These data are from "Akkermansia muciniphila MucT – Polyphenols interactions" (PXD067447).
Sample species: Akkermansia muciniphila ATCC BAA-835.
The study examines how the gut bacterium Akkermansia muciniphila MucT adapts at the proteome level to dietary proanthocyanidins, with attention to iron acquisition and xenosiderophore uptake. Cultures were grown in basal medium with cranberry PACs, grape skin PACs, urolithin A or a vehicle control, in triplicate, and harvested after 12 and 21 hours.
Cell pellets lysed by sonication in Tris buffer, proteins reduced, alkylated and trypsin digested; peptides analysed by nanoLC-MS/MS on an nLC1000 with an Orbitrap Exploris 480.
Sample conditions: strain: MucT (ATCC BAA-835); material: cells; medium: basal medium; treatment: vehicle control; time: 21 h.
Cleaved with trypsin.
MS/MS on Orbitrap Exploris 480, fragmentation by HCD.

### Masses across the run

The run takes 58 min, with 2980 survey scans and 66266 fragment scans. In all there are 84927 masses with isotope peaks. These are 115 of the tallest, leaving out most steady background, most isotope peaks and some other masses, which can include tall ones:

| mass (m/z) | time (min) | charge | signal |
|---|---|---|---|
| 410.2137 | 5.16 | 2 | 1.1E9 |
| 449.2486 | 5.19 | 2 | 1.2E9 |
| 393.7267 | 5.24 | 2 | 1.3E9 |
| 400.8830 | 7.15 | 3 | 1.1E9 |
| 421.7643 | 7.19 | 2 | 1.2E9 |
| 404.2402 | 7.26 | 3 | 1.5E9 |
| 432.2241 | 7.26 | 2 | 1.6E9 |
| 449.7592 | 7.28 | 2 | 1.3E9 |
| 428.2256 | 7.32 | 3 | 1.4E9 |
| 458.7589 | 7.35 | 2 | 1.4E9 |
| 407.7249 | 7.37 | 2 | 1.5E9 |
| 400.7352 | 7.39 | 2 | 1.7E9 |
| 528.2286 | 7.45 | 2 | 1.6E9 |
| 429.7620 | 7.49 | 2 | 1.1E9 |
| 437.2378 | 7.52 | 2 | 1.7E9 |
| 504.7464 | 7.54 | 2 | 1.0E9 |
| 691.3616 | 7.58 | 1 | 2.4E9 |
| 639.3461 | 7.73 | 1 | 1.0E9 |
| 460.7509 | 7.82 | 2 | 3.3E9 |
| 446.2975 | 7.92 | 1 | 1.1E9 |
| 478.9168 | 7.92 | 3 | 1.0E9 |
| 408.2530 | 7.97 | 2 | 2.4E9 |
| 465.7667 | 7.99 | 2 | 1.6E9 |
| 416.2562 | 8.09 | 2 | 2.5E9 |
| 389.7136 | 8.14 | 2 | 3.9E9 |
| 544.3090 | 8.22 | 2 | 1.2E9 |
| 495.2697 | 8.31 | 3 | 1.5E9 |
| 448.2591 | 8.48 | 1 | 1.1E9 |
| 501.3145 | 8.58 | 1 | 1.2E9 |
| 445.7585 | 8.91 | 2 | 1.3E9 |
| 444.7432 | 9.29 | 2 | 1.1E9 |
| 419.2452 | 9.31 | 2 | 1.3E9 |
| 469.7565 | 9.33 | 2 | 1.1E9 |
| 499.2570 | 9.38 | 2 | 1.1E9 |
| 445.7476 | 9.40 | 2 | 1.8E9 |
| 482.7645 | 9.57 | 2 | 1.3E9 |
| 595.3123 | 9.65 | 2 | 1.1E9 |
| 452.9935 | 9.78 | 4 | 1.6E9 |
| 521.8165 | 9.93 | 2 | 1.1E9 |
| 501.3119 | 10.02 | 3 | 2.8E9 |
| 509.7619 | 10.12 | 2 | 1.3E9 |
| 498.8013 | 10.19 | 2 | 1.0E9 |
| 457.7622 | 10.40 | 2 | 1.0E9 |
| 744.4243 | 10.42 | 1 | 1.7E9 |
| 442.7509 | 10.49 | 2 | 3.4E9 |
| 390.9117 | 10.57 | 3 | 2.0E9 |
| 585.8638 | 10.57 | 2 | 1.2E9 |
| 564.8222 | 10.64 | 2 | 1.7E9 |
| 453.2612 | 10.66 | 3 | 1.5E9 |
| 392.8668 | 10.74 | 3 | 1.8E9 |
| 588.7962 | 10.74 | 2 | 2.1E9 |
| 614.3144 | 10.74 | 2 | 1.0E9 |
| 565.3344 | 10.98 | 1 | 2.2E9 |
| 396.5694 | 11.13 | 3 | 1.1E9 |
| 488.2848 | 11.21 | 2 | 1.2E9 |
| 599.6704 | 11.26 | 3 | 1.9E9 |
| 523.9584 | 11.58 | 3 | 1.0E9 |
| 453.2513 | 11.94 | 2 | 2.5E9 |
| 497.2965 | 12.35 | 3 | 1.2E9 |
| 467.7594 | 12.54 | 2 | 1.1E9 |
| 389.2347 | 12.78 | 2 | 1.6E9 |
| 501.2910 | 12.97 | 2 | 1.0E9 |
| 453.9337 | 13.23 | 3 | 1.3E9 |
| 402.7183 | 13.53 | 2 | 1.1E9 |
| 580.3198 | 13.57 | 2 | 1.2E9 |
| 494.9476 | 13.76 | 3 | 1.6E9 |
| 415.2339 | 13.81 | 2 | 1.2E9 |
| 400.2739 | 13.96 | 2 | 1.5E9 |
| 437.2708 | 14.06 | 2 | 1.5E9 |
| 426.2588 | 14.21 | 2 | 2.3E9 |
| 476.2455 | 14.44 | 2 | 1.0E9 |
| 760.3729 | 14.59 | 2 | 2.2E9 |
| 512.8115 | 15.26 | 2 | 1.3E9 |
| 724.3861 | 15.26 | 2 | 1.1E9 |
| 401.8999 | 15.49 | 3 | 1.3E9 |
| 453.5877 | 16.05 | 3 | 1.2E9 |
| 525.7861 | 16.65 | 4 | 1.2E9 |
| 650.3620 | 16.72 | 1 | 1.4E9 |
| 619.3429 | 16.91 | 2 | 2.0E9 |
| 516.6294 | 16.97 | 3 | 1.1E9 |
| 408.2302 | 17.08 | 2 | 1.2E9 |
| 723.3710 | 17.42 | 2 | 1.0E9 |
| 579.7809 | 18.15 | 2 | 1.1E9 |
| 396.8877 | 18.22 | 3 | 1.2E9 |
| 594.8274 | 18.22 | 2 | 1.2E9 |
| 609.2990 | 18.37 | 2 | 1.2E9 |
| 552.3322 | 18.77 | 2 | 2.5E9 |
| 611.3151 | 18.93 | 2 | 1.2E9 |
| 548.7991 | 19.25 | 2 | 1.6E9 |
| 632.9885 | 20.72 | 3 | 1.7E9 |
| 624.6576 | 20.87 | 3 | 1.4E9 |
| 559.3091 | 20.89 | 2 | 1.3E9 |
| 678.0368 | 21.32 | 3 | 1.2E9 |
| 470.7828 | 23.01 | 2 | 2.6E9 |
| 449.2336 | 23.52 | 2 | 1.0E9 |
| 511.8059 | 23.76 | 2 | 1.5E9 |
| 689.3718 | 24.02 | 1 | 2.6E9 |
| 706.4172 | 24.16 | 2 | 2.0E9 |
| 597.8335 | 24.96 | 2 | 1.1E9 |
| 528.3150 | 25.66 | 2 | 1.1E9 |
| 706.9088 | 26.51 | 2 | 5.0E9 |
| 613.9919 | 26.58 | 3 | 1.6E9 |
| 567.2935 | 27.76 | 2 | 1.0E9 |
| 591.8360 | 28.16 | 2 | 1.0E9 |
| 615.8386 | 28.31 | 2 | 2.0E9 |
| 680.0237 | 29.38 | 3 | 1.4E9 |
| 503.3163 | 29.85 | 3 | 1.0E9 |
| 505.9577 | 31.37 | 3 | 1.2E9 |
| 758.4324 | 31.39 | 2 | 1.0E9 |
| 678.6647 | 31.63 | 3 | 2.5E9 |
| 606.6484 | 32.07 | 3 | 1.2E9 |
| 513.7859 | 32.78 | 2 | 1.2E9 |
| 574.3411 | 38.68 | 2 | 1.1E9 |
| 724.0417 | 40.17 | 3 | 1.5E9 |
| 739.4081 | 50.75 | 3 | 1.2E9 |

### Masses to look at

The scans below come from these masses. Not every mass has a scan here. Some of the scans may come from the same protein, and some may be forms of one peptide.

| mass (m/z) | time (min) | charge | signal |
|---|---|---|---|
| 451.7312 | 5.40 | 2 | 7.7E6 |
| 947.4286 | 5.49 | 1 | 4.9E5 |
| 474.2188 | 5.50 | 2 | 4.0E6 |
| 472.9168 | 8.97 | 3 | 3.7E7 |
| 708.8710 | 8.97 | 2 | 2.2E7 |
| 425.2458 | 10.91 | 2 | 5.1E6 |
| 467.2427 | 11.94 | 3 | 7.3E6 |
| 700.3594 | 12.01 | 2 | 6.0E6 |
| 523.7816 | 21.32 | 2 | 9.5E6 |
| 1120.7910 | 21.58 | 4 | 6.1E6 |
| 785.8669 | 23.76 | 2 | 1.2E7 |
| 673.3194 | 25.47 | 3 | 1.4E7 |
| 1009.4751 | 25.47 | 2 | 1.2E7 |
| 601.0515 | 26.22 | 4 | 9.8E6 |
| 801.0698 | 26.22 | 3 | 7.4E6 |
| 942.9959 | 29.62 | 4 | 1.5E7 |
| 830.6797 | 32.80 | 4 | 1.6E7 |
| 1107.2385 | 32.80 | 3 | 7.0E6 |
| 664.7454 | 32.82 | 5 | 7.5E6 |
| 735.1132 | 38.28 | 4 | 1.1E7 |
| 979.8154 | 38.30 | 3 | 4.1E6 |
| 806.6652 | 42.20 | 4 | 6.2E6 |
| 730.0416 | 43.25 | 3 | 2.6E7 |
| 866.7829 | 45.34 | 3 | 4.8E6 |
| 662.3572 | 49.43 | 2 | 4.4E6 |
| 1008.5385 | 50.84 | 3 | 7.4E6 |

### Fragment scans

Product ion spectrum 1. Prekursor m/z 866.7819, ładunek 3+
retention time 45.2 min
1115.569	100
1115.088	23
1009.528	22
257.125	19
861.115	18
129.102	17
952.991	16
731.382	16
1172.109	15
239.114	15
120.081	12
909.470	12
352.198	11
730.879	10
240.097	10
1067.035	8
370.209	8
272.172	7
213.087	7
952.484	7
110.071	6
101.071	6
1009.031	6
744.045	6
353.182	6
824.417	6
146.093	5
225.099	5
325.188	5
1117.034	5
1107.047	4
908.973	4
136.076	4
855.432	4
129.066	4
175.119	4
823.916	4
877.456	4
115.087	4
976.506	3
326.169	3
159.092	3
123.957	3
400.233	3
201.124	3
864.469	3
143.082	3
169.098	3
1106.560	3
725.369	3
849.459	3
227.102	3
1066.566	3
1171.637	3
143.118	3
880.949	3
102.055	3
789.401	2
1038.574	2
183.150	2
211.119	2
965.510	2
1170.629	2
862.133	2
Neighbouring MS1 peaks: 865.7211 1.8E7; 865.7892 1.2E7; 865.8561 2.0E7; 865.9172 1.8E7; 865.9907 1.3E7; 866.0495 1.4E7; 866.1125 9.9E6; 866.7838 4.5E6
Matched peaks:
175.119	y1
400.233	y4
1038.574	y10
730.879	y13^2
823.916	y15^2
908.973	y17^2
952.484	y18^2
1009.031	y19^2
257.125	b2
370.209	b3
1106.560	y21-NH3^2
239.114	b2-H2O
240.097	b2-NH3
352.198	b3-H2O
353.182	b3-NH3
101.071	a1
861.115	parent-NH3^3
120.081	immonium F
159.092	immonium W
731.382	y13^2 M+1
824.417	y15^2 M+1
Suggested sequence: QQIPDLSGLADFQFGPAWARPGAR
Confidence: 90%

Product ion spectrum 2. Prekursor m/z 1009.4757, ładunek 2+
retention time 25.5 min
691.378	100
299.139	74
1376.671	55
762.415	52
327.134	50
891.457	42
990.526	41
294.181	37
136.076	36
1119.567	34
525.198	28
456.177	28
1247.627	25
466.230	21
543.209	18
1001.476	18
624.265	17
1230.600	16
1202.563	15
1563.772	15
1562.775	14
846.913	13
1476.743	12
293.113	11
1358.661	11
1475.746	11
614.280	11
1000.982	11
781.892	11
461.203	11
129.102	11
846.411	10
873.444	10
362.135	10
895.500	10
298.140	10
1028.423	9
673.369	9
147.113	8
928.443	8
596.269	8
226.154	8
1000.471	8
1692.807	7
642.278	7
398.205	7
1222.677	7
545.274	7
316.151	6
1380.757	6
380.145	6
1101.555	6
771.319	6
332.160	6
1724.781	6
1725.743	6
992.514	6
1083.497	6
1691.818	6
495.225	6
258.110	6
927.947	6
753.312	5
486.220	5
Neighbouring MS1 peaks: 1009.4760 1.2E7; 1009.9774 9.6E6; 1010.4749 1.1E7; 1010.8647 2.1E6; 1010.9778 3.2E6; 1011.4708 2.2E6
Matched peaks:
147.113	y1
294.181	y2
466.230	y4
691.378	y6
762.415	y7
891.457	y8
990.526	y9
1119.567	y10
1247.627	y11
1376.671	y12
1475.746	y13
1562.775	y14
781.892	y14^2
1691.818	y15
846.411	y15^2
927.947	y16^2
327.134	b2
456.177	b3
543.209	b4
642.278	b5
771.319	b6
1028.423	b8
1724.781	b15
129.102	y1-H2O
673.369	y6-H2O
873.444	y8-H2O
1101.555	y10-H2O
1230.600	y11-NH3
1358.661	y12-H2O
525.198	b4-H2O
624.265	b5-H2O
753.312	b6-H2O
299.139	a2
614.280	a5
1000.471	parent-H2O^2
226.154	internal PK
258.110	internal EQ
293.113	internal YE
298.140	internal EAP
316.151	internal ESV
362.135	internal YES-H2O
380.145	internal YES
398.205	internal PKGD
486.220	internal VEQE
545.274	internal PKGDF
136.076	immonium Y
846.913	y15^2 M+1
928.443	y16^2 M+1
1476.743	y13 M+1
1563.772	y14 M+1
Suggested sequence: YYESVEQEVEAPKGDFK
Confidence: 99%

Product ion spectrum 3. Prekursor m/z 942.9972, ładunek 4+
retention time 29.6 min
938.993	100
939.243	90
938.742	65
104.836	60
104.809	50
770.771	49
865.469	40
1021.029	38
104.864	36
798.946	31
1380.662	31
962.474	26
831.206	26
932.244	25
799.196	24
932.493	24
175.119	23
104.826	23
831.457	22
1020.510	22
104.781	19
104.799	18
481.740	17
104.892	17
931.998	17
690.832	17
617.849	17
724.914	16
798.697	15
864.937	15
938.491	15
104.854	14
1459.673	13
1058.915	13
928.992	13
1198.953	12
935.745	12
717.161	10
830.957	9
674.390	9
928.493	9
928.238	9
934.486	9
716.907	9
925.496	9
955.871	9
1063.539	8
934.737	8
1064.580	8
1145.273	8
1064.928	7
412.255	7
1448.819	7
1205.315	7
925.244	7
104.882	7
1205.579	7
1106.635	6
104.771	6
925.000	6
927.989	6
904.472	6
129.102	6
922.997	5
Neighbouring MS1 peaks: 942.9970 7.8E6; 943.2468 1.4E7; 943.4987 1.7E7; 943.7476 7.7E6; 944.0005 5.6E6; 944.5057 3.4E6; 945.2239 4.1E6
Matched peaks:
175.119	y1
412.255	y6^2
922.997	y16^2
770.771	y20^3
1064.580	y28^3
1459.673	b13
864.937	b15^2
1020.510	b18^2
1198.953	b32^3
938.491	parent-H2O^4
938.742	parent-NH3^4
938.993	parent-NH3^4 M+1
939.243	parent-NH3^4 M+2
Suggested sequence: STMEEPTEGLRVELRPVDSGLAALHQEVQKHRR
Confidence: 60%
Also possible: anything else (40%)

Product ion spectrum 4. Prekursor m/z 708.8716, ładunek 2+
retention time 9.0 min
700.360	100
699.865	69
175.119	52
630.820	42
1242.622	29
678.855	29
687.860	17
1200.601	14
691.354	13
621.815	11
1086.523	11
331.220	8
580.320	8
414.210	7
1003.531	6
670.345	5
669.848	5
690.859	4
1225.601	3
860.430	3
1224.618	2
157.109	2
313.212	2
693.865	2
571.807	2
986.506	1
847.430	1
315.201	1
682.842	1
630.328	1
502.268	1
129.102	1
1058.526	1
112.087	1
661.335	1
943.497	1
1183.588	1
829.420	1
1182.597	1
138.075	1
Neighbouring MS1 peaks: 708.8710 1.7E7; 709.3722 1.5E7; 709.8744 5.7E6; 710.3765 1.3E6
Matched peaks:
175.119	y1
331.220	y2
1003.531	y8
502.268	y8^2
580.320	y9^2
414.210	b3
860.430	b7
1086.523	b9
1242.622	b10
621.815	b10^2
157.109	y1-H2O
313.212	y2-H2O
986.506	y8-NH3
571.807	y9-NH3^2
1224.618	b10-H2O
1225.601	b10-NH3
1058.526	a9
699.865	parent-H2O^2
700.360	parent-NH3^2
112.087	immonium R-NH3
Suggested sequence: QERPVSYPERR
Confidence: 99%

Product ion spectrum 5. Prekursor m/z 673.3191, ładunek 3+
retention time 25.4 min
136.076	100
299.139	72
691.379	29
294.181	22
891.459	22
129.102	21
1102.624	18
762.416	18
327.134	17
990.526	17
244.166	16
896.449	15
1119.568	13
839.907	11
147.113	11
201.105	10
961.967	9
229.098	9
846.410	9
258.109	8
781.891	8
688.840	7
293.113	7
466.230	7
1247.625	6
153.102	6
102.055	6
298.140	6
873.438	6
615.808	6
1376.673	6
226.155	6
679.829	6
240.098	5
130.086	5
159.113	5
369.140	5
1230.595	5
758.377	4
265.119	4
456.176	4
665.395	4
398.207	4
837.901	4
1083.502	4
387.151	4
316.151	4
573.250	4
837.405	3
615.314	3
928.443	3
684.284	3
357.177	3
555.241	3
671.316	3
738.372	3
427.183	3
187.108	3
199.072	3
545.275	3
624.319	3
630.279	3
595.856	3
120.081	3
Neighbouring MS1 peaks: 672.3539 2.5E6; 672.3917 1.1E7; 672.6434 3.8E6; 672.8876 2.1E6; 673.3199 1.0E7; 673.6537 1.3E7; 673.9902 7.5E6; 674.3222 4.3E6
Same neutral mass as scan 2, in a different charge state and at about the same time. The peaks in common include scan 2's y7, y8, y9, y10, y11, y12, y14^2 and y15^2.
Matched peaks:
147.113	y1
294.181	y2
466.230	y4
691.379	y6
762.416	y7
891.459	y8
990.526	y9
1119.568	y10
1247.625	y11
624.319	y11^2
1376.673	y12
688.840	y12^2
738.372	y13^2
781.891	y14^2
846.410	y15^2
327.134	b2
456.176	b3
129.102	y1-H2O
130.086	y1-NH3
1230.595	y11-NH3
615.314	y11-H2O^2
615.808	y11-NH3^2
679.829	y12-H2O^2
837.405	y15-H2O^2
837.901	y15-NH3^2
299.139	a2
159.113	internal SV-CO
187.108	internal SV
226.155	internal PK
240.098	internal EQ-H2O
258.109	internal EQ
265.119	internal YE-CO
293.113	internal YE
298.140	internal EAP
316.151	internal ESV
357.177	internal VEQ
369.140	internal EQE-H2O
387.151	internal EQE
398.207	internal PKGD
545.275	internal PKGDF
102.055	immonium E
120.081	immonium F
136.076	immonium Y
Suggested sequence: YYESVEQEVEAPKGDFK
Confidence: 99%

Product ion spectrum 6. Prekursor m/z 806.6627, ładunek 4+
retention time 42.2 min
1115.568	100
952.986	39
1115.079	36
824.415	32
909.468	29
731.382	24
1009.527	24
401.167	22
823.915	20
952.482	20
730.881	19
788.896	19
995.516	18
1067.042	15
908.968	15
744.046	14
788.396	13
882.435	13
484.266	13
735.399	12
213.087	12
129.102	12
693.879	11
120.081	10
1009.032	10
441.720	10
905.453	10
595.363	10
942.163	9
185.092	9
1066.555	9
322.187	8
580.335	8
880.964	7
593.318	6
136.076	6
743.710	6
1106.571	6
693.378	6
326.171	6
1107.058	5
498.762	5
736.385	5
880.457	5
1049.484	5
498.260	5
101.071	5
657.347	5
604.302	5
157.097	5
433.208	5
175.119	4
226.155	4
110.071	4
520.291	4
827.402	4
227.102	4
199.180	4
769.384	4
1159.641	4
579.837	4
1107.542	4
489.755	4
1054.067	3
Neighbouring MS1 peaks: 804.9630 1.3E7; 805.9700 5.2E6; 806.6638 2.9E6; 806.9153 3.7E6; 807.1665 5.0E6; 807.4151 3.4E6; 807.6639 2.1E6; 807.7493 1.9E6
Relative to scan 1, this peptide measures about 625.30 Da heavier. Recurring here: that scan's y1, y13^2, y15^2, y17^2, y18^2 and y19^2. Moved by the same mass: that scan's b2 to 882.435 (b8 here), b3 to 995.516 (b9 here).
Matched peaks:
175.119	y1
593.318	y11^2
657.347	y12^2
730.881	y13^2
788.396	y14^2
823.915	y15^2
880.457	y16^2
908.968	y17^2
952.482	y18^2
1009.032	y19^2
743.710	y21^3
185.092	b2
401.167	b4
882.435	b8
441.720	b8^2
995.516	b9
498.260	b9^2
604.302	b11^2
433.208	b8-NH3^2
157.097	a2
213.087	internal DP
226.155	internal PK
326.171	internal IPD
101.071	immonium Q
120.081	immonium F
498.762	b9^2 M+1
731.382	y13^2 M+1
744.046	y21^3 M+1
788.896	y14^2 M+1
824.415	y15^2 M+1
880.964	y16^2 M+1
909.468	y17^2 M+1
952.986	y18^2 M+1
1009.527	y19^2 M+1
Suggested sequence: PSTDPKQQIPDLSGLADFQFGPAWARPGAR
Confidence: 99%

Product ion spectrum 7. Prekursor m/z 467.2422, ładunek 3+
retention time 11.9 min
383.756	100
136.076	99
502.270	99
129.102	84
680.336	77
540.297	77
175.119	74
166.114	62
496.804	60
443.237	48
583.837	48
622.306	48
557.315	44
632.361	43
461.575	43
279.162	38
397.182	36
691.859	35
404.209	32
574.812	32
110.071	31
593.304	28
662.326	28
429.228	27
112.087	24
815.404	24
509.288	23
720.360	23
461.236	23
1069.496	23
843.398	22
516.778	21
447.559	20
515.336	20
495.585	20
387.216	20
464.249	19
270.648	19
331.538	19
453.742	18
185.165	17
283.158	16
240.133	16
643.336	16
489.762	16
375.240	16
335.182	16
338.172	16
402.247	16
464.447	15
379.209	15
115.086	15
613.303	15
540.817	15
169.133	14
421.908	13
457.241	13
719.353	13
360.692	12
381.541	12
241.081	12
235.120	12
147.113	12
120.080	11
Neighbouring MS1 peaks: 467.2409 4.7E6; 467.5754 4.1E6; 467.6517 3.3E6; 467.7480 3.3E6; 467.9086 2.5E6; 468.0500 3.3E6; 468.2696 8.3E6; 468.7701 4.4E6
Relative to scan 4, the neutral mass is about 17.02 Da lighter. Shared peaks include scan 4's y1 and y8^2. Shifted by that mass, divided by the ion's charge: scan 4's b3 to 397.182, b7 to 843.398, b9 to 1069.496, b10^2 to 613.303.
Matched peaks:
175.119	y1
166.114	y2^2
557.315	y4
279.162	y4^2
360.692	y5^2
404.209	y6^2
453.742	y7^2
502.270	y8^2
335.182	y8^3
387.216	y9^3
241.081	b2
397.182	b3
593.304	b5
680.336	b6
843.398	b7
1069.496	b9
613.303	b10^2
443.237	y3-NH3
270.648	y4-NH3^2
662.326	b6-H2O
815.404	a7
461.236	parent-H2O^3
112.087	immonium R-NH3
136.076	immonium Y
Suggested sequence: (-17.03)-QERPVSYPERR
Confidence: 99%

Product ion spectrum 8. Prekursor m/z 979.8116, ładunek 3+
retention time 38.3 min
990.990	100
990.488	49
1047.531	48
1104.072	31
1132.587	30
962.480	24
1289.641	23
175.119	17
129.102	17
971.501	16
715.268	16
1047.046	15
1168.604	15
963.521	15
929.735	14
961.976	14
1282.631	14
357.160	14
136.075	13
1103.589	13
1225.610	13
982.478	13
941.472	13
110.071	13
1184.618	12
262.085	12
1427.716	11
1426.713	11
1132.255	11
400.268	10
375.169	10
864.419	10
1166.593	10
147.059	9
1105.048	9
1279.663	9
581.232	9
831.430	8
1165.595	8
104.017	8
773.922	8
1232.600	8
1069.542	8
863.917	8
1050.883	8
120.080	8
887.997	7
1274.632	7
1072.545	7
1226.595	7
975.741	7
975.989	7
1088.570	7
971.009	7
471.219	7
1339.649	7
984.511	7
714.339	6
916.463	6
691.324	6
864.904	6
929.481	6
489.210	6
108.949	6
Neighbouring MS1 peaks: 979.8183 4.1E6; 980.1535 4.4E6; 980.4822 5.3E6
Matched peaks:
175.119	y1
1069.542	y9
1289.641	y11
1426.713	y12
863.917	y14^2
961.976	y16^2
990.488	y17^2
262.085	b2
375.169	b3
489.210	b4
357.160	b3-H2O
715.268	b6-NH3
147.059	a1
471.219	internal LNNE
110.071	immonium H
136.075	immonium Y
864.419	y14^2 M+1
962.480	y16^2 M+1
990.990	y17^2 M+1
1427.716	y12 M+1
Suggested sequence: C(+71.04)SLNNELIGPVNWHGYQSALMNLHR
Confidence: 70%
Also possible: anything else (30%)

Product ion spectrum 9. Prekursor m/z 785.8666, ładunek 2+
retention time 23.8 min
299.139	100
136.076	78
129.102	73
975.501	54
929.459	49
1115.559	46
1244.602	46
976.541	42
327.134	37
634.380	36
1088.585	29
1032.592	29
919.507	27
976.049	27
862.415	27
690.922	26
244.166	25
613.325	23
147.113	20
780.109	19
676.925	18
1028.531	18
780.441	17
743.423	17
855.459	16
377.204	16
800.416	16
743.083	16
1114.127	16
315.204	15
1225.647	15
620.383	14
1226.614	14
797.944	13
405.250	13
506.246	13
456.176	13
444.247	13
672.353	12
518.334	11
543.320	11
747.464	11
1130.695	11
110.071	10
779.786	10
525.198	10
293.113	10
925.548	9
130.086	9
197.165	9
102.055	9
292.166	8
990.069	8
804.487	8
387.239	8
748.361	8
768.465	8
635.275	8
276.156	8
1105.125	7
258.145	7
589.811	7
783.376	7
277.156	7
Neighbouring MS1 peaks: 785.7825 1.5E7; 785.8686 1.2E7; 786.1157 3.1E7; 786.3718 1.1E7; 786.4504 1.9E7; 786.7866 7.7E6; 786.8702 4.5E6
Against scan 5, the neutral mass is about 447.22 Da lighter. Shared peaks include that scan's b2, b3 and y1. Moved by the same mass: scan 5's y6 to 244.166 (y2 here), y7 to 315.204 (y3 here), y8 to 444.247 (y4 here), y9 to 543.320 (y5 here), y10 to 672.353 (y6 here).
Matched peaks:
147.113	y1
244.166	y2
315.204	y3
444.247	y4
543.320	y5
672.353	y6
800.416	y7
929.459	y8
1028.531	y9
1115.559	y10
1244.602	y11
327.134	b2
456.176	b3
129.102	y1-H2O
130.086	y1-NH3
525.198	b4-H2O
299.139	a2
293.113	internal YE
102.055	immonium E
136.076	immonium Y
Suggested sequence: YYESVEQEVEAPK
Confidence: 99%
Probable co-eluting peptide: KYLLKDKAGIHIINLEETEK/3 at m/z 785.78, with y2 276.156, b2 292.166, y3 377.204, b3 405.250, y4 506.246, b4 518.334, y7 862.415, y8 975.501, y9 1088.585, b10 1130.695, y10 1225.647

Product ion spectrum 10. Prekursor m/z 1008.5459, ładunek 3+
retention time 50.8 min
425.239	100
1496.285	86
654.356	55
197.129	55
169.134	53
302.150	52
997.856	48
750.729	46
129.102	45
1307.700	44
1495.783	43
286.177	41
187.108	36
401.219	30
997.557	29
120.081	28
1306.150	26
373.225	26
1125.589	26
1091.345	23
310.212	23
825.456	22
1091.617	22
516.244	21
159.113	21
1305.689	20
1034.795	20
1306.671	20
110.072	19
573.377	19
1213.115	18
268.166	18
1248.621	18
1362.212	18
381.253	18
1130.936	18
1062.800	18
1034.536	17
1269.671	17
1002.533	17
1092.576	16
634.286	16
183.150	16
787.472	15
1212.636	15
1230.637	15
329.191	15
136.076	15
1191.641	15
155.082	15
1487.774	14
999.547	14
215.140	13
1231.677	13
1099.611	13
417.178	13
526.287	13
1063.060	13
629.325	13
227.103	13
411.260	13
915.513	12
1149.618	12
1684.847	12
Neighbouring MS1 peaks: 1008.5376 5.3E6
Matched peaks: none
Suggested sequence: unknown

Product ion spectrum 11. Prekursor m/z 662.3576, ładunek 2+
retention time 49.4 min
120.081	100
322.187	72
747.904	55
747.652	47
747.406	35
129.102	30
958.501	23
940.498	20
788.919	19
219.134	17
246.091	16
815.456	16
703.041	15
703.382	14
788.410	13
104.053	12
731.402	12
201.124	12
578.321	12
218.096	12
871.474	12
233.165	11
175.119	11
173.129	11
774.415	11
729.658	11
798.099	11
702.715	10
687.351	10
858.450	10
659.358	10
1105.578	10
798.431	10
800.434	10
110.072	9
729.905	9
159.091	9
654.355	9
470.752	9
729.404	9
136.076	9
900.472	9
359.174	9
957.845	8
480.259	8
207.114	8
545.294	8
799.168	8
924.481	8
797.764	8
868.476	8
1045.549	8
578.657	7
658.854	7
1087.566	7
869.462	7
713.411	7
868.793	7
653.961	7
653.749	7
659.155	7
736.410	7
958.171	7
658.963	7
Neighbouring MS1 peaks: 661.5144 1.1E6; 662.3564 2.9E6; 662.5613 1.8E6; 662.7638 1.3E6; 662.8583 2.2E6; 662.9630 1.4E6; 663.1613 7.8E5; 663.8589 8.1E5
Matched peaks:
219.134	y2
246.091	b2
359.174	b3
687.351	b6
800.434	b7
871.474	b8
958.501	b9
1105.578	b10
201.124	y2-H2O
940.498	b9-H2O
470.752	b9-H2O^2
1087.566	b10-H2O
218.096	a2
659.358	a6
104.053	immonium M
120.081	immonium F
Suggested sequence: NMLKEALASFLS
Confidence: 90%

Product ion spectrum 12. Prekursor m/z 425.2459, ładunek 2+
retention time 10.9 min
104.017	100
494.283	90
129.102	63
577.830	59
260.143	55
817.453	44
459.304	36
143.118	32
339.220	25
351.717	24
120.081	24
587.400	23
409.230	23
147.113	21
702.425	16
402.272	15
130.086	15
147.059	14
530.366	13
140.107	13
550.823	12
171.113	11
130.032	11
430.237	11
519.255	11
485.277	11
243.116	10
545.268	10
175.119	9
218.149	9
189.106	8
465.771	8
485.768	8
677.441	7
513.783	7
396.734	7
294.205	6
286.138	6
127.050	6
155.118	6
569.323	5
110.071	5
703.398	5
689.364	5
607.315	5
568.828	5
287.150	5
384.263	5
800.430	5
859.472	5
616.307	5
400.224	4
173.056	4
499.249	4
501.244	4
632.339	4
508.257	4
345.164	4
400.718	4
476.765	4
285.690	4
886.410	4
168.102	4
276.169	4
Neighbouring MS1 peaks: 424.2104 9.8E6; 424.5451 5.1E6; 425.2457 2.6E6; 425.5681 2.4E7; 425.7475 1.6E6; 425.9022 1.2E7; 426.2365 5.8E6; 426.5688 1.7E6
Matched peaks:
147.113	y1
218.149	y2
402.272	y4
530.366	y5
339.220	y6^2
396.734	y7^2
173.056	b2
519.255	b5
632.339	b6
129.102	y1-H2O
130.086	y1-NH3
384.263	y4-H2O
501.244	b5-H2O
120.081	immonium F
Suggested sequence: GDFKAIAK
Confidence: 99%

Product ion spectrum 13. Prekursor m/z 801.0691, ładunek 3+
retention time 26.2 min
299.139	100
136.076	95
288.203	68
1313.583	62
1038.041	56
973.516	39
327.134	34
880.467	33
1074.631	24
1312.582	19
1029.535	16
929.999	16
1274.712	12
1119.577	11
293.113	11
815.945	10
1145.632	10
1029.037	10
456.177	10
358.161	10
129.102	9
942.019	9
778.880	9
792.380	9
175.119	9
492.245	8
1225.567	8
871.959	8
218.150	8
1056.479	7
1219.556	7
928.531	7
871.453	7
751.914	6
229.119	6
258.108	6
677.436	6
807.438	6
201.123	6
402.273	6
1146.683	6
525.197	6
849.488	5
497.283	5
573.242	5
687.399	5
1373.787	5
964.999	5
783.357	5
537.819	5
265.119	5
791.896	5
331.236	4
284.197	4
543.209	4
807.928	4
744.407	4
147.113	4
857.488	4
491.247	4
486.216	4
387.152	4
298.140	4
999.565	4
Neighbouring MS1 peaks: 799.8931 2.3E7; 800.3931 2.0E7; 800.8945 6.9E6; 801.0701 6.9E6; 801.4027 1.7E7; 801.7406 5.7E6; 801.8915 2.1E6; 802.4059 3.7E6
Relative to scan 2, the neutral mass is about 383.25 Da heavier. The peaks in common include scan 2's b2, b3, b4 and y1. Shifted by that mass: scan 2's y2 to 677.436 (y6 here), y4 to 849.488 (y8 here), y6 to 1074.631 (y10 here), y8 to 1274.712 (y12 here), y9 to 1373.787 (y13 here).
Matched peaks:
147.113	y1
218.150	y2
331.236	y3
402.273	y4
677.436	y6
849.488	y8
1074.631	y10
537.819	y10^2
1274.712	y12
1373.787	y13
687.399	y13^2
751.914	y14^2
815.945	y15^2
880.467	y16^2
929.999	y17^2
973.516	y18^2
1038.041	y19^2
1119.577	y20^2
327.134	b2
456.177	b3
543.209	b4
129.102	y1-H2O
201.123	y2-NH3
807.438	y15-NH3^2
871.453	y16-H2O^2
871.959	y16-NH3^2
964.999	y18-NH3^2
1029.037	y19-H2O^2
1029.535	y19-NH3^2
525.197	b4-H2O
299.139	a2
229.119	internal VE
258.108	internal EQ
265.119	internal YE-CO
293.113	internal YE
298.140	internal EAP
358.161	internal EVE
387.152	internal EQE
136.076	immonium Y
Suggested sequence: YYESVEQEVEAPKGDFKAIAK
Confidence: 99%

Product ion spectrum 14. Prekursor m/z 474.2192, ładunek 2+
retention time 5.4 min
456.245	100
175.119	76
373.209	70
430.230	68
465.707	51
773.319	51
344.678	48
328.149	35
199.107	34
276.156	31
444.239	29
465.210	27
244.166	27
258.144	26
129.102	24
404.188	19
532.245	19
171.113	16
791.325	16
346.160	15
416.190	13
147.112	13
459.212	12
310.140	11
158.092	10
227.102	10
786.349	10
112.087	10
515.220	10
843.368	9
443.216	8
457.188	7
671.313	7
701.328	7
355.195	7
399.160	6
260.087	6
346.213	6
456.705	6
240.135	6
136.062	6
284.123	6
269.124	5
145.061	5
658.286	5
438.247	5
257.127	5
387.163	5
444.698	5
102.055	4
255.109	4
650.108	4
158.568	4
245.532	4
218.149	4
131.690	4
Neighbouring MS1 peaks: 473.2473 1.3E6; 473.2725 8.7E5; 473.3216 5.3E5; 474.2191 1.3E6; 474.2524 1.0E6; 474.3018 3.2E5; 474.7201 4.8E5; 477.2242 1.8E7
Matched peaks:
175.119	y1
404.188	y4
532.245	y5
344.678	y6^2
145.061	b2
260.087	b3
416.190	b4
658.286	b7
773.319	b8
387.163	b8^2
158.092	y1-NH3
515.220	y5-NH3
671.313	y6-NH3
786.349	y7-NH3
843.368	y8-NH3
399.160	b4-NH3
465.210	parent-H2O^2
465.707	parent-NH3^2
112.087	immonium R-NH3
Suggested sequence: SGDRQGGDR
Confidence: 99%

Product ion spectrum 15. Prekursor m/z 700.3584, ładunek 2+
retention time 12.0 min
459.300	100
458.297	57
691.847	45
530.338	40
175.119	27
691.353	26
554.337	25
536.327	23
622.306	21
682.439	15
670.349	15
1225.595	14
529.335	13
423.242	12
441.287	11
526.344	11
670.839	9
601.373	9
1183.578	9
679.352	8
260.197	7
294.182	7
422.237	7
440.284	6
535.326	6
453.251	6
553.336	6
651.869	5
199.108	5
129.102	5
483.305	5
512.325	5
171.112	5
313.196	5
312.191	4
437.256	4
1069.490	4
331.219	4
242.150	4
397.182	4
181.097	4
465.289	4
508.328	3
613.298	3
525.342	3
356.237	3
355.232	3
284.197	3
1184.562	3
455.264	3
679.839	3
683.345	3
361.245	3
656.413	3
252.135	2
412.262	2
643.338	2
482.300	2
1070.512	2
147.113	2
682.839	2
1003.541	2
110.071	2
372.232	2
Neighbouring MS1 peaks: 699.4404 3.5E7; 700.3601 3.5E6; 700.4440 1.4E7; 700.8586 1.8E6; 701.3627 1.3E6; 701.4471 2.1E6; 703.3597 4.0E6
The same neutral mass as scan 7, at another charge and at about the same time. The peaks in common include that scan's b3, b9, b10^2 and y1.
Matched peaks:
175.119	y1
331.219	y2
1003.541	y8
397.182	b3
1069.490	b9
1225.595	b10
613.298	b10^2
691.353	parent-H2O^2
691.847	parent-NH3^2
Suggested sequence: (-17.03)-QERPVSYPERR
Confidence: 80%
Also possible: anything else (20%)

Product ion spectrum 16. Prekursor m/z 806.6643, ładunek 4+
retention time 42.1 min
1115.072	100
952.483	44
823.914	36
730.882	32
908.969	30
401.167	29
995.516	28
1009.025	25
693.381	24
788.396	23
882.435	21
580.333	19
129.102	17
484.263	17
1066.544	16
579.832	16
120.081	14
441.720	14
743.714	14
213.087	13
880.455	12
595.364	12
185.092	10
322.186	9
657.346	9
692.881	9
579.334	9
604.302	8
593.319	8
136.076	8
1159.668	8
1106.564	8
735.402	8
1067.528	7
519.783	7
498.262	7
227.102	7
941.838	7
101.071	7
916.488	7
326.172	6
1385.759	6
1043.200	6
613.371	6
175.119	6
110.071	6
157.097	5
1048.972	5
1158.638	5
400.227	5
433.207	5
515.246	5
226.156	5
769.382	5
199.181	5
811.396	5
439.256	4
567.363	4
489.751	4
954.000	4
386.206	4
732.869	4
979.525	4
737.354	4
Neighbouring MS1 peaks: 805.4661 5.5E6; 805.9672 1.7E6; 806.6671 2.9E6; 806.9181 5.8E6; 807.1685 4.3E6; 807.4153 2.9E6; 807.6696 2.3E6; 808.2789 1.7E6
Same precursor as scan 6 and at about the same time. The peaks in common include that scan's y13^2, y14^2, y15^2, y16^2, y17^2, y18^2, y19^2 and y21^3.
Matched peaks:
175.119	y1
400.227	y4
519.783	y10^2
593.319	y11^2
657.346	y12^2
730.882	y13^2
788.396	y14^2
823.914	y15^2
880.455	y16^2
908.969	y17^2
952.483	y18^2
1009.025	y19^2
1066.544	y20^2
1115.072	y21^2
743.714	y21^3
941.838	y26^3
185.092	b2
401.167	b4
882.435	b8
441.720	b8^2
995.516	b9
498.262	b9^2
604.302	b11^2
732.869	b14^2
1106.564	y21-NH3^2
737.354	b7-NH3
433.207	b8-NH3^2
489.751	b9-NH3^2
157.097	a2
213.087	internal DP
226.156	internal PK
326.172	internal IPD
439.256	internal IPDL
101.071	immonium Q
120.081	immonium F
Suggested sequence: PSTDPKQQIPDLSGLADFQFGPAWARPGAR
Confidence: 99%

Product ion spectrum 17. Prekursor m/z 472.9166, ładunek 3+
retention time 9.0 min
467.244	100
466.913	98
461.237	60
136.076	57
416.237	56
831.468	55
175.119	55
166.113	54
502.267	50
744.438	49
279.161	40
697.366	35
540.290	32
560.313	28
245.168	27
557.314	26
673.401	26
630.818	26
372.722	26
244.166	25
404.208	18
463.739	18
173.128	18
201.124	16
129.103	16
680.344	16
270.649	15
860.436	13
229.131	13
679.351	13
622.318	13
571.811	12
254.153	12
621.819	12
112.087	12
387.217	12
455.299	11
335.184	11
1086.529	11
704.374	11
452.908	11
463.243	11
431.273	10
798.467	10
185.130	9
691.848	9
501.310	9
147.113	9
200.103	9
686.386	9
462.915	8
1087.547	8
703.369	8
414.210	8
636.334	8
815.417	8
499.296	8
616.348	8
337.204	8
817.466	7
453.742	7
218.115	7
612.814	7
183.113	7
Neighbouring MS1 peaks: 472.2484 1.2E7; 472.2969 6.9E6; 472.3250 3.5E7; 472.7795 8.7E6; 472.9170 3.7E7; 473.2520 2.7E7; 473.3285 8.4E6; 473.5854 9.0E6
The same neutral mass as scan 4, in a different charge state and at about the same time. Shared peaks include that scan's b3, b7, b9, b10^2, y1 and y8^2.
Matched peaks:
175.119	y1
166.113	y2^2
557.314	y4
279.161	y4^2
404.208	y6^2
453.742	y7^2
502.267	y8^2
335.184	y8^3
387.217	y9^3
414.210	b3
697.366	b6
860.436	b7
1086.529	b9
621.819	b10^2
540.290	y4-NH3
270.649	y4-NH3^2
571.811	y9-NH3^2
636.334	y10-NH3^2
679.351	b6-H2O
680.344	b6-NH3
612.814	b10-H2O^2
466.913	parent-H2O^3
467.244	parent-NH3^3
112.087	immonium R-NH3
136.076	immonium Y
622.318	b10^2 M+1
Suggested sequence: QERPVSYPERR
Confidence: 99%
Probable co-eluting peptide: ISALEQRK/2 at m/z 472.78, with y1 147.113, b2 201.124, y3 431.273, y4 560.313, y5 673.401, y6 744.438, y7 831.468

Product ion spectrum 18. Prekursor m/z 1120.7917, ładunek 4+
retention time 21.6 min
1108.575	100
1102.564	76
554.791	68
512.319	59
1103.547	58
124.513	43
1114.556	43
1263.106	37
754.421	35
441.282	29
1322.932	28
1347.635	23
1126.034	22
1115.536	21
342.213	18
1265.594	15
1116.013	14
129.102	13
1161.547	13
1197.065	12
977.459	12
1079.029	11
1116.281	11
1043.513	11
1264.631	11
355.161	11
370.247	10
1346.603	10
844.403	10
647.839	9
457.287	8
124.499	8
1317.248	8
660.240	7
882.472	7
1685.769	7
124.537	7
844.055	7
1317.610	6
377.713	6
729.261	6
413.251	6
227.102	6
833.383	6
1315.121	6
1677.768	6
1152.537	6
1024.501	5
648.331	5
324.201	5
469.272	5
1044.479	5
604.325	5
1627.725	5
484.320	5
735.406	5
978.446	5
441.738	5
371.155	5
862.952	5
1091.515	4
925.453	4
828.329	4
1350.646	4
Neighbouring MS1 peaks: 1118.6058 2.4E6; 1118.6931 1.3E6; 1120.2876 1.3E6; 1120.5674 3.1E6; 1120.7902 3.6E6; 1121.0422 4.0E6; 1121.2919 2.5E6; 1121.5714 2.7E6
Matched peaks: none
Suggested sequence: no peptide assigned

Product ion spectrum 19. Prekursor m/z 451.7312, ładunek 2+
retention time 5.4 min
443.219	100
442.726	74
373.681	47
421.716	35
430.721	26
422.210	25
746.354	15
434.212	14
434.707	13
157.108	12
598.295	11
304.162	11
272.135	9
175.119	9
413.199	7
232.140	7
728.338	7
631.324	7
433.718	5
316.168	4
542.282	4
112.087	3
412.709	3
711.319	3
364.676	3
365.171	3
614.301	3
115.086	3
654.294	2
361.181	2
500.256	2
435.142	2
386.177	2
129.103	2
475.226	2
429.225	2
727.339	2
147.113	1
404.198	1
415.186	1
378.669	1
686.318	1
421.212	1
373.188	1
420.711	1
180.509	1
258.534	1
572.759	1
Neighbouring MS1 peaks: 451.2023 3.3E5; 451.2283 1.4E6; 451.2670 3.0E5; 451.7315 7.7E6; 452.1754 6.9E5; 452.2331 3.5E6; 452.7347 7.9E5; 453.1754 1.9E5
Matched peaks:
175.119	y1
232.140	y2
361.181	y3
631.324	y5
316.168	y5^2
746.354	y6
373.681	y6^2
272.135	b2
386.177	b3
542.282	b4
728.338	b6
364.676	b6^2
157.108	y1-H2O
500.256	y4-NH3
614.301	y5-NH3
365.171	y6-NH3^2
654.294	b5-NH3
711.319	b6-NH3
442.726	parent-H2O^2
443.219	parent-NH3^2
112.087	immonium R-NH3
Suggested sequence: RDNREGR
Confidence: 99%

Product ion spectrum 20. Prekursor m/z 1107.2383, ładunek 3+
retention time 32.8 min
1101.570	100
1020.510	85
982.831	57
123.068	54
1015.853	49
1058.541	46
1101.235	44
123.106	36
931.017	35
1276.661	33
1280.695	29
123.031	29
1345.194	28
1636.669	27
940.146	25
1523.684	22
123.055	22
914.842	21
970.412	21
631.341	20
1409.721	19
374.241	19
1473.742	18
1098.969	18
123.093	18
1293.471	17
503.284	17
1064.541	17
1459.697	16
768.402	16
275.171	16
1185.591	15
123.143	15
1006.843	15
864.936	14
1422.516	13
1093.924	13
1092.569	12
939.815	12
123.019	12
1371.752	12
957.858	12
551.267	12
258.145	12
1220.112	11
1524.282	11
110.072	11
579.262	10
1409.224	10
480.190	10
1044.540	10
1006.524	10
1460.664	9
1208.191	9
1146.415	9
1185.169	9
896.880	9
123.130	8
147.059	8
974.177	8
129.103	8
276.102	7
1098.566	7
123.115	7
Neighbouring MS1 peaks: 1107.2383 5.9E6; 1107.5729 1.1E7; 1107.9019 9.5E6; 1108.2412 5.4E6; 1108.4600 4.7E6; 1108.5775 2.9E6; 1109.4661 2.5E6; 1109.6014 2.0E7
Matched peaks:
275.171	y2
374.241	y3
503.284	y4
631.341	y5
768.402	y6
1280.695	y12
931.017	y17^2
1208.191	y22^2
1371.752	y25^2
1044.540	y28^3
1459.697	b13
864.936	b15^2
1020.510	b18^2
1220.112	b23^2
1276.661	b24^2
1345.194	b25^2
1409.224	b26^2
1473.742	b27^2
129.103	y1-H2O
258.145	y2-NH3
1006.524	y9-NH3
1101.235	parent-H2O^3
1101.570	parent-NH3^3
110.072	immonium H
1409.721	b26^2 M+1
Suggested sequence: STMEEPTEGLRVELRPVDSGLAALHQEVQK
Confidence: 90%

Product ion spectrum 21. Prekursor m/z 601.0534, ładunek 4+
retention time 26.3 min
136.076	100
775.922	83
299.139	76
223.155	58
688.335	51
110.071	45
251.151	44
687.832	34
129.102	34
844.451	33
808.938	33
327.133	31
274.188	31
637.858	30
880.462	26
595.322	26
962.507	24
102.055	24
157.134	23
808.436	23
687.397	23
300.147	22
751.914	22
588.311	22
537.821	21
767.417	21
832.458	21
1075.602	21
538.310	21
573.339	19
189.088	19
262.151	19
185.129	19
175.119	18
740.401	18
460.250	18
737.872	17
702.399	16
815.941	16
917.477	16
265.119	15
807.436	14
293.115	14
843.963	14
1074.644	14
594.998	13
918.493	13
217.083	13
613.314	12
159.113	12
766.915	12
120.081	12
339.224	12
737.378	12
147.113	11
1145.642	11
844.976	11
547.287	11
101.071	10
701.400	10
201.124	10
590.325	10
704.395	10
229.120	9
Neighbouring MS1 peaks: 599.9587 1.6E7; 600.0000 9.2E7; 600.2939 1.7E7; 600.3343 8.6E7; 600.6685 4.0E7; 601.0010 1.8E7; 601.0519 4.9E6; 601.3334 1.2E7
Same neutral mass as scan 13, in a different charge state and at about the same time. Shared peaks include that scan's b2, y1, y10, y10^2, y13^2, y14^2, y15^2 and y16^2.
Matched peaks:
147.113	y1
339.224	y6^2
1074.644	y10
537.821	y10^2
573.339	y11^2
637.858	y12^2
687.397	y13^2
751.914	y14^2
815.941	y15^2
880.462	y16^2
327.133	b2
129.102	y1-H2O
201.124	y2-NH3
832.458	y8-NH3
807.436	y15-NH3^2
299.139	a2
101.071	immonium Q
102.055	immonium E
120.081	immonium F
136.076	immonium Y
Suggested sequence: YYESVEQEVEAPKGDFKAIAK
Confidence: 99%

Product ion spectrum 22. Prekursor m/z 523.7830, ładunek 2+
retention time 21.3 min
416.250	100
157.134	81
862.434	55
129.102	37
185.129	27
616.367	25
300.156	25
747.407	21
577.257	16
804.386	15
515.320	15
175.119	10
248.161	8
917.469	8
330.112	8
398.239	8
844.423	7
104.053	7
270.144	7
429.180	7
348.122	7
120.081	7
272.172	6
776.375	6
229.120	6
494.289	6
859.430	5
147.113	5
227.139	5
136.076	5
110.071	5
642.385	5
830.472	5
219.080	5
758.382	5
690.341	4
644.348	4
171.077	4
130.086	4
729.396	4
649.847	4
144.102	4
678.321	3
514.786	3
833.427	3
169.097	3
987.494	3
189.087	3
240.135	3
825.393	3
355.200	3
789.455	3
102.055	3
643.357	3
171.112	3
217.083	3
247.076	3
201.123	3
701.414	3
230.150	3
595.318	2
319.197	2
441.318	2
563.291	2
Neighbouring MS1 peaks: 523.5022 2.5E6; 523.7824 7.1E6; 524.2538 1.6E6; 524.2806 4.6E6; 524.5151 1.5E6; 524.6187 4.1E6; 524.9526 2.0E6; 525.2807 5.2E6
Matched peaks:
147.113	y1
248.161	y2
319.197	y3
416.250	y4
515.320	y5
616.367	y6
747.407	y7
862.434	y8
185.129	b2
300.156	b3
129.102	y1-H2O
130.086	y1-NH3
230.150	y2-H2O
398.239	y4-H2O
729.396	y7-H2O
844.423	y8-H2O
157.134	a2
169.097	internal PA
201.123	internal TV
219.080	internal DM-CO
229.120	internal LD
247.076	internal DM
270.144	internal PAT
330.112	internal DMT-H2O
348.122	internal DMT
104.053	immonium M
Suggested sequence: ALDMTVPATK
Confidence: 99%

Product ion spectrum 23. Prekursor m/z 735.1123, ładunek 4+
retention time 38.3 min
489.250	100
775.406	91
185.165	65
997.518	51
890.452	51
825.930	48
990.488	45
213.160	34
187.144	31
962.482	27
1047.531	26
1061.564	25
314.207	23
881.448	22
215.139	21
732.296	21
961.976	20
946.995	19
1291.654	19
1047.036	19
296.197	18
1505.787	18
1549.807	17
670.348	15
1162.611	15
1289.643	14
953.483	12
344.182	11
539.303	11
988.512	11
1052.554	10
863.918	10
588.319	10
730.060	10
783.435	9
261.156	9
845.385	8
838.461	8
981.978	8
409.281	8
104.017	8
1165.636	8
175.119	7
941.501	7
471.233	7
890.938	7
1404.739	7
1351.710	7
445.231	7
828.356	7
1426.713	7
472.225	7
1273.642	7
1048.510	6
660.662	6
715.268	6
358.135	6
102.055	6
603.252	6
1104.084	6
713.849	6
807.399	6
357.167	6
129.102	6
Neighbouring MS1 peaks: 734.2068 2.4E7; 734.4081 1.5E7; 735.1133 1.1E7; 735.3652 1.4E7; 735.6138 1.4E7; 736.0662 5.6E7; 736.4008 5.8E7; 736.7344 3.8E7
Matched peaks:
175.119	y1
539.303	y4
670.348	y5
783.435	y6
941.501	y8
1289.643	y11
1426.713	y12
713.849	y12^2
863.918	y14^2
961.976	y16^2
990.488	y17^2
660.662	y17^3
1047.036	y18^2
603.252	b5
732.296	b6
845.385	b7
981.978	y17-NH3^2
715.268	b6-NH3
828.356	b7-NH3
358.135	internal NNE
102.055	immonium E
962.482	y16^2 M+1
1047.531	y18^2 M+1
Suggested sequence: C(+71.04)SLNNELIGPVNWHGYQSALMNLHR
Confidence: 70%
Also possible: anything else (30%)

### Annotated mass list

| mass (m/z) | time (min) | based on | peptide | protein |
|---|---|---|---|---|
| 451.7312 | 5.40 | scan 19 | RDNREGR | Uncharacterized protein (B2UMG6) |
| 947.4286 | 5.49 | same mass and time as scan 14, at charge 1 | SGDRQGGDR | Uncharacterized protein (B2UMG6) |
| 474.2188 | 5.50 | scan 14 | SGDRQGGDR | Uncharacterized protein (B2UMG6) |
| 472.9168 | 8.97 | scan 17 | QERPVSYPERR | Uncharacterized protein (B2UMG6) |
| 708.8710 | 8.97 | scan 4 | QERPVSYPERR | Uncharacterized protein (B2UMG6) |
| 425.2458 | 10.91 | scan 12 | GDFKAIAK | Uncharacterized protein (B2UMG6) |
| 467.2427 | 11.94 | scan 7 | (-17.03)-QERPVSYPERR | Uncharacterized protein (B2UMG6) |
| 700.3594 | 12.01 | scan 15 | (-17.03)-QERPVSYPERR (uncertain) | Uncharacterized protein (B2UMG6), if the peptide is right |
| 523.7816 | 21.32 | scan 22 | ALDMTVPATK | RNA polymerase, sigma-24 subunit, ECF subfamily (B2UN43) |
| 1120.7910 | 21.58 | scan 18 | unassigned | - |
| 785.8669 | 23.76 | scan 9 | YYESVEQEVEAPK | Uncharacterized protein (B2UMG6) |
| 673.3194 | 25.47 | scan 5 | YYESVEQEVEAPKGDFK | Uncharacterized protein (B2UMG6) |
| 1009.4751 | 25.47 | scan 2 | YYESVEQEVEAPKGDFK | Uncharacterized protein (B2UMG6) |
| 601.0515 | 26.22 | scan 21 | YYESVEQEVEAPKGDFKAIAK | Uncharacterized protein (B2UMG6) |
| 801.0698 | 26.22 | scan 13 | YYESVEQEVEAPKGDFKAIAK | Uncharacterized protein (B2UMG6) |
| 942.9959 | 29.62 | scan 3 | STMEEPTEGLRVELRPVDSGLAALHQEVQKHRR (uncertain) | Uncharacterized protein (B2UMG6), if the peptide is right |
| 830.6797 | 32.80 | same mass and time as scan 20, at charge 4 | STMEEPTEGLRVELRPVDSGLAALHQEVQK | Uncharacterized protein (B2UMG6) |
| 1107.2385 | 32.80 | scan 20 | STMEEPTEGLRVELRPVDSGLAALHQEVQK | Uncharacterized protein (B2UMG6) |
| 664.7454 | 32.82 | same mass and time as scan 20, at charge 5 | STMEEPTEGLRVELRPVDSGLAALHQEVQK | Uncharacterized protein (B2UMG6) |
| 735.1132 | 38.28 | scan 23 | C(+71.04)SLNNELIGPVNWHGYQSALMNLHR (uncertain) | Uncharacterized protein (B2UMG6), if the peptide is right |
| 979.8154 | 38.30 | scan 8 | C(+71.04)SLNNELIGPVNWHGYQSALMNLHR (uncertain) | Uncharacterized protein (B2UMG6), if the peptide is right |
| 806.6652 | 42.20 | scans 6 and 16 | PSTDPKQQIPDLSGLADFQFGPAWARPGAR | Uncharacterized protein (B2UMG6) |
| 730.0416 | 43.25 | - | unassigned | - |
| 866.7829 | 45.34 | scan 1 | QQIPDLSGLADFQFGPAWARPGAR | Uncharacterized protein (B2UMG6) |
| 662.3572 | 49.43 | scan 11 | NMLKEALASFLS | RNA polymerase, sigma-24 subunit, ECF subfamily (B2UN43) |
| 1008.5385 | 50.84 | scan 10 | unassigned | - |

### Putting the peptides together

- Scans 1, 2, 4, 5, 6, 7, 9, 12, 13, 14, 16, 17, 19, 20 and 21: 10 peptides of Uncharacterized protein (Amuc_1704, B2UMG6). These scans cover residues 7-56, 60-66, 103-132 and 196-216 of its 547 residues. Scans 3, 8, 15 and 23 may belong here too.
- Scans 11 and 22: 2 peptides of RNA polymerase, sigma-24 subunit, ECF subfamily (Amuc_1836, B2UN43). These scans cover residues 169-178 and 186-197 of its 197 residues.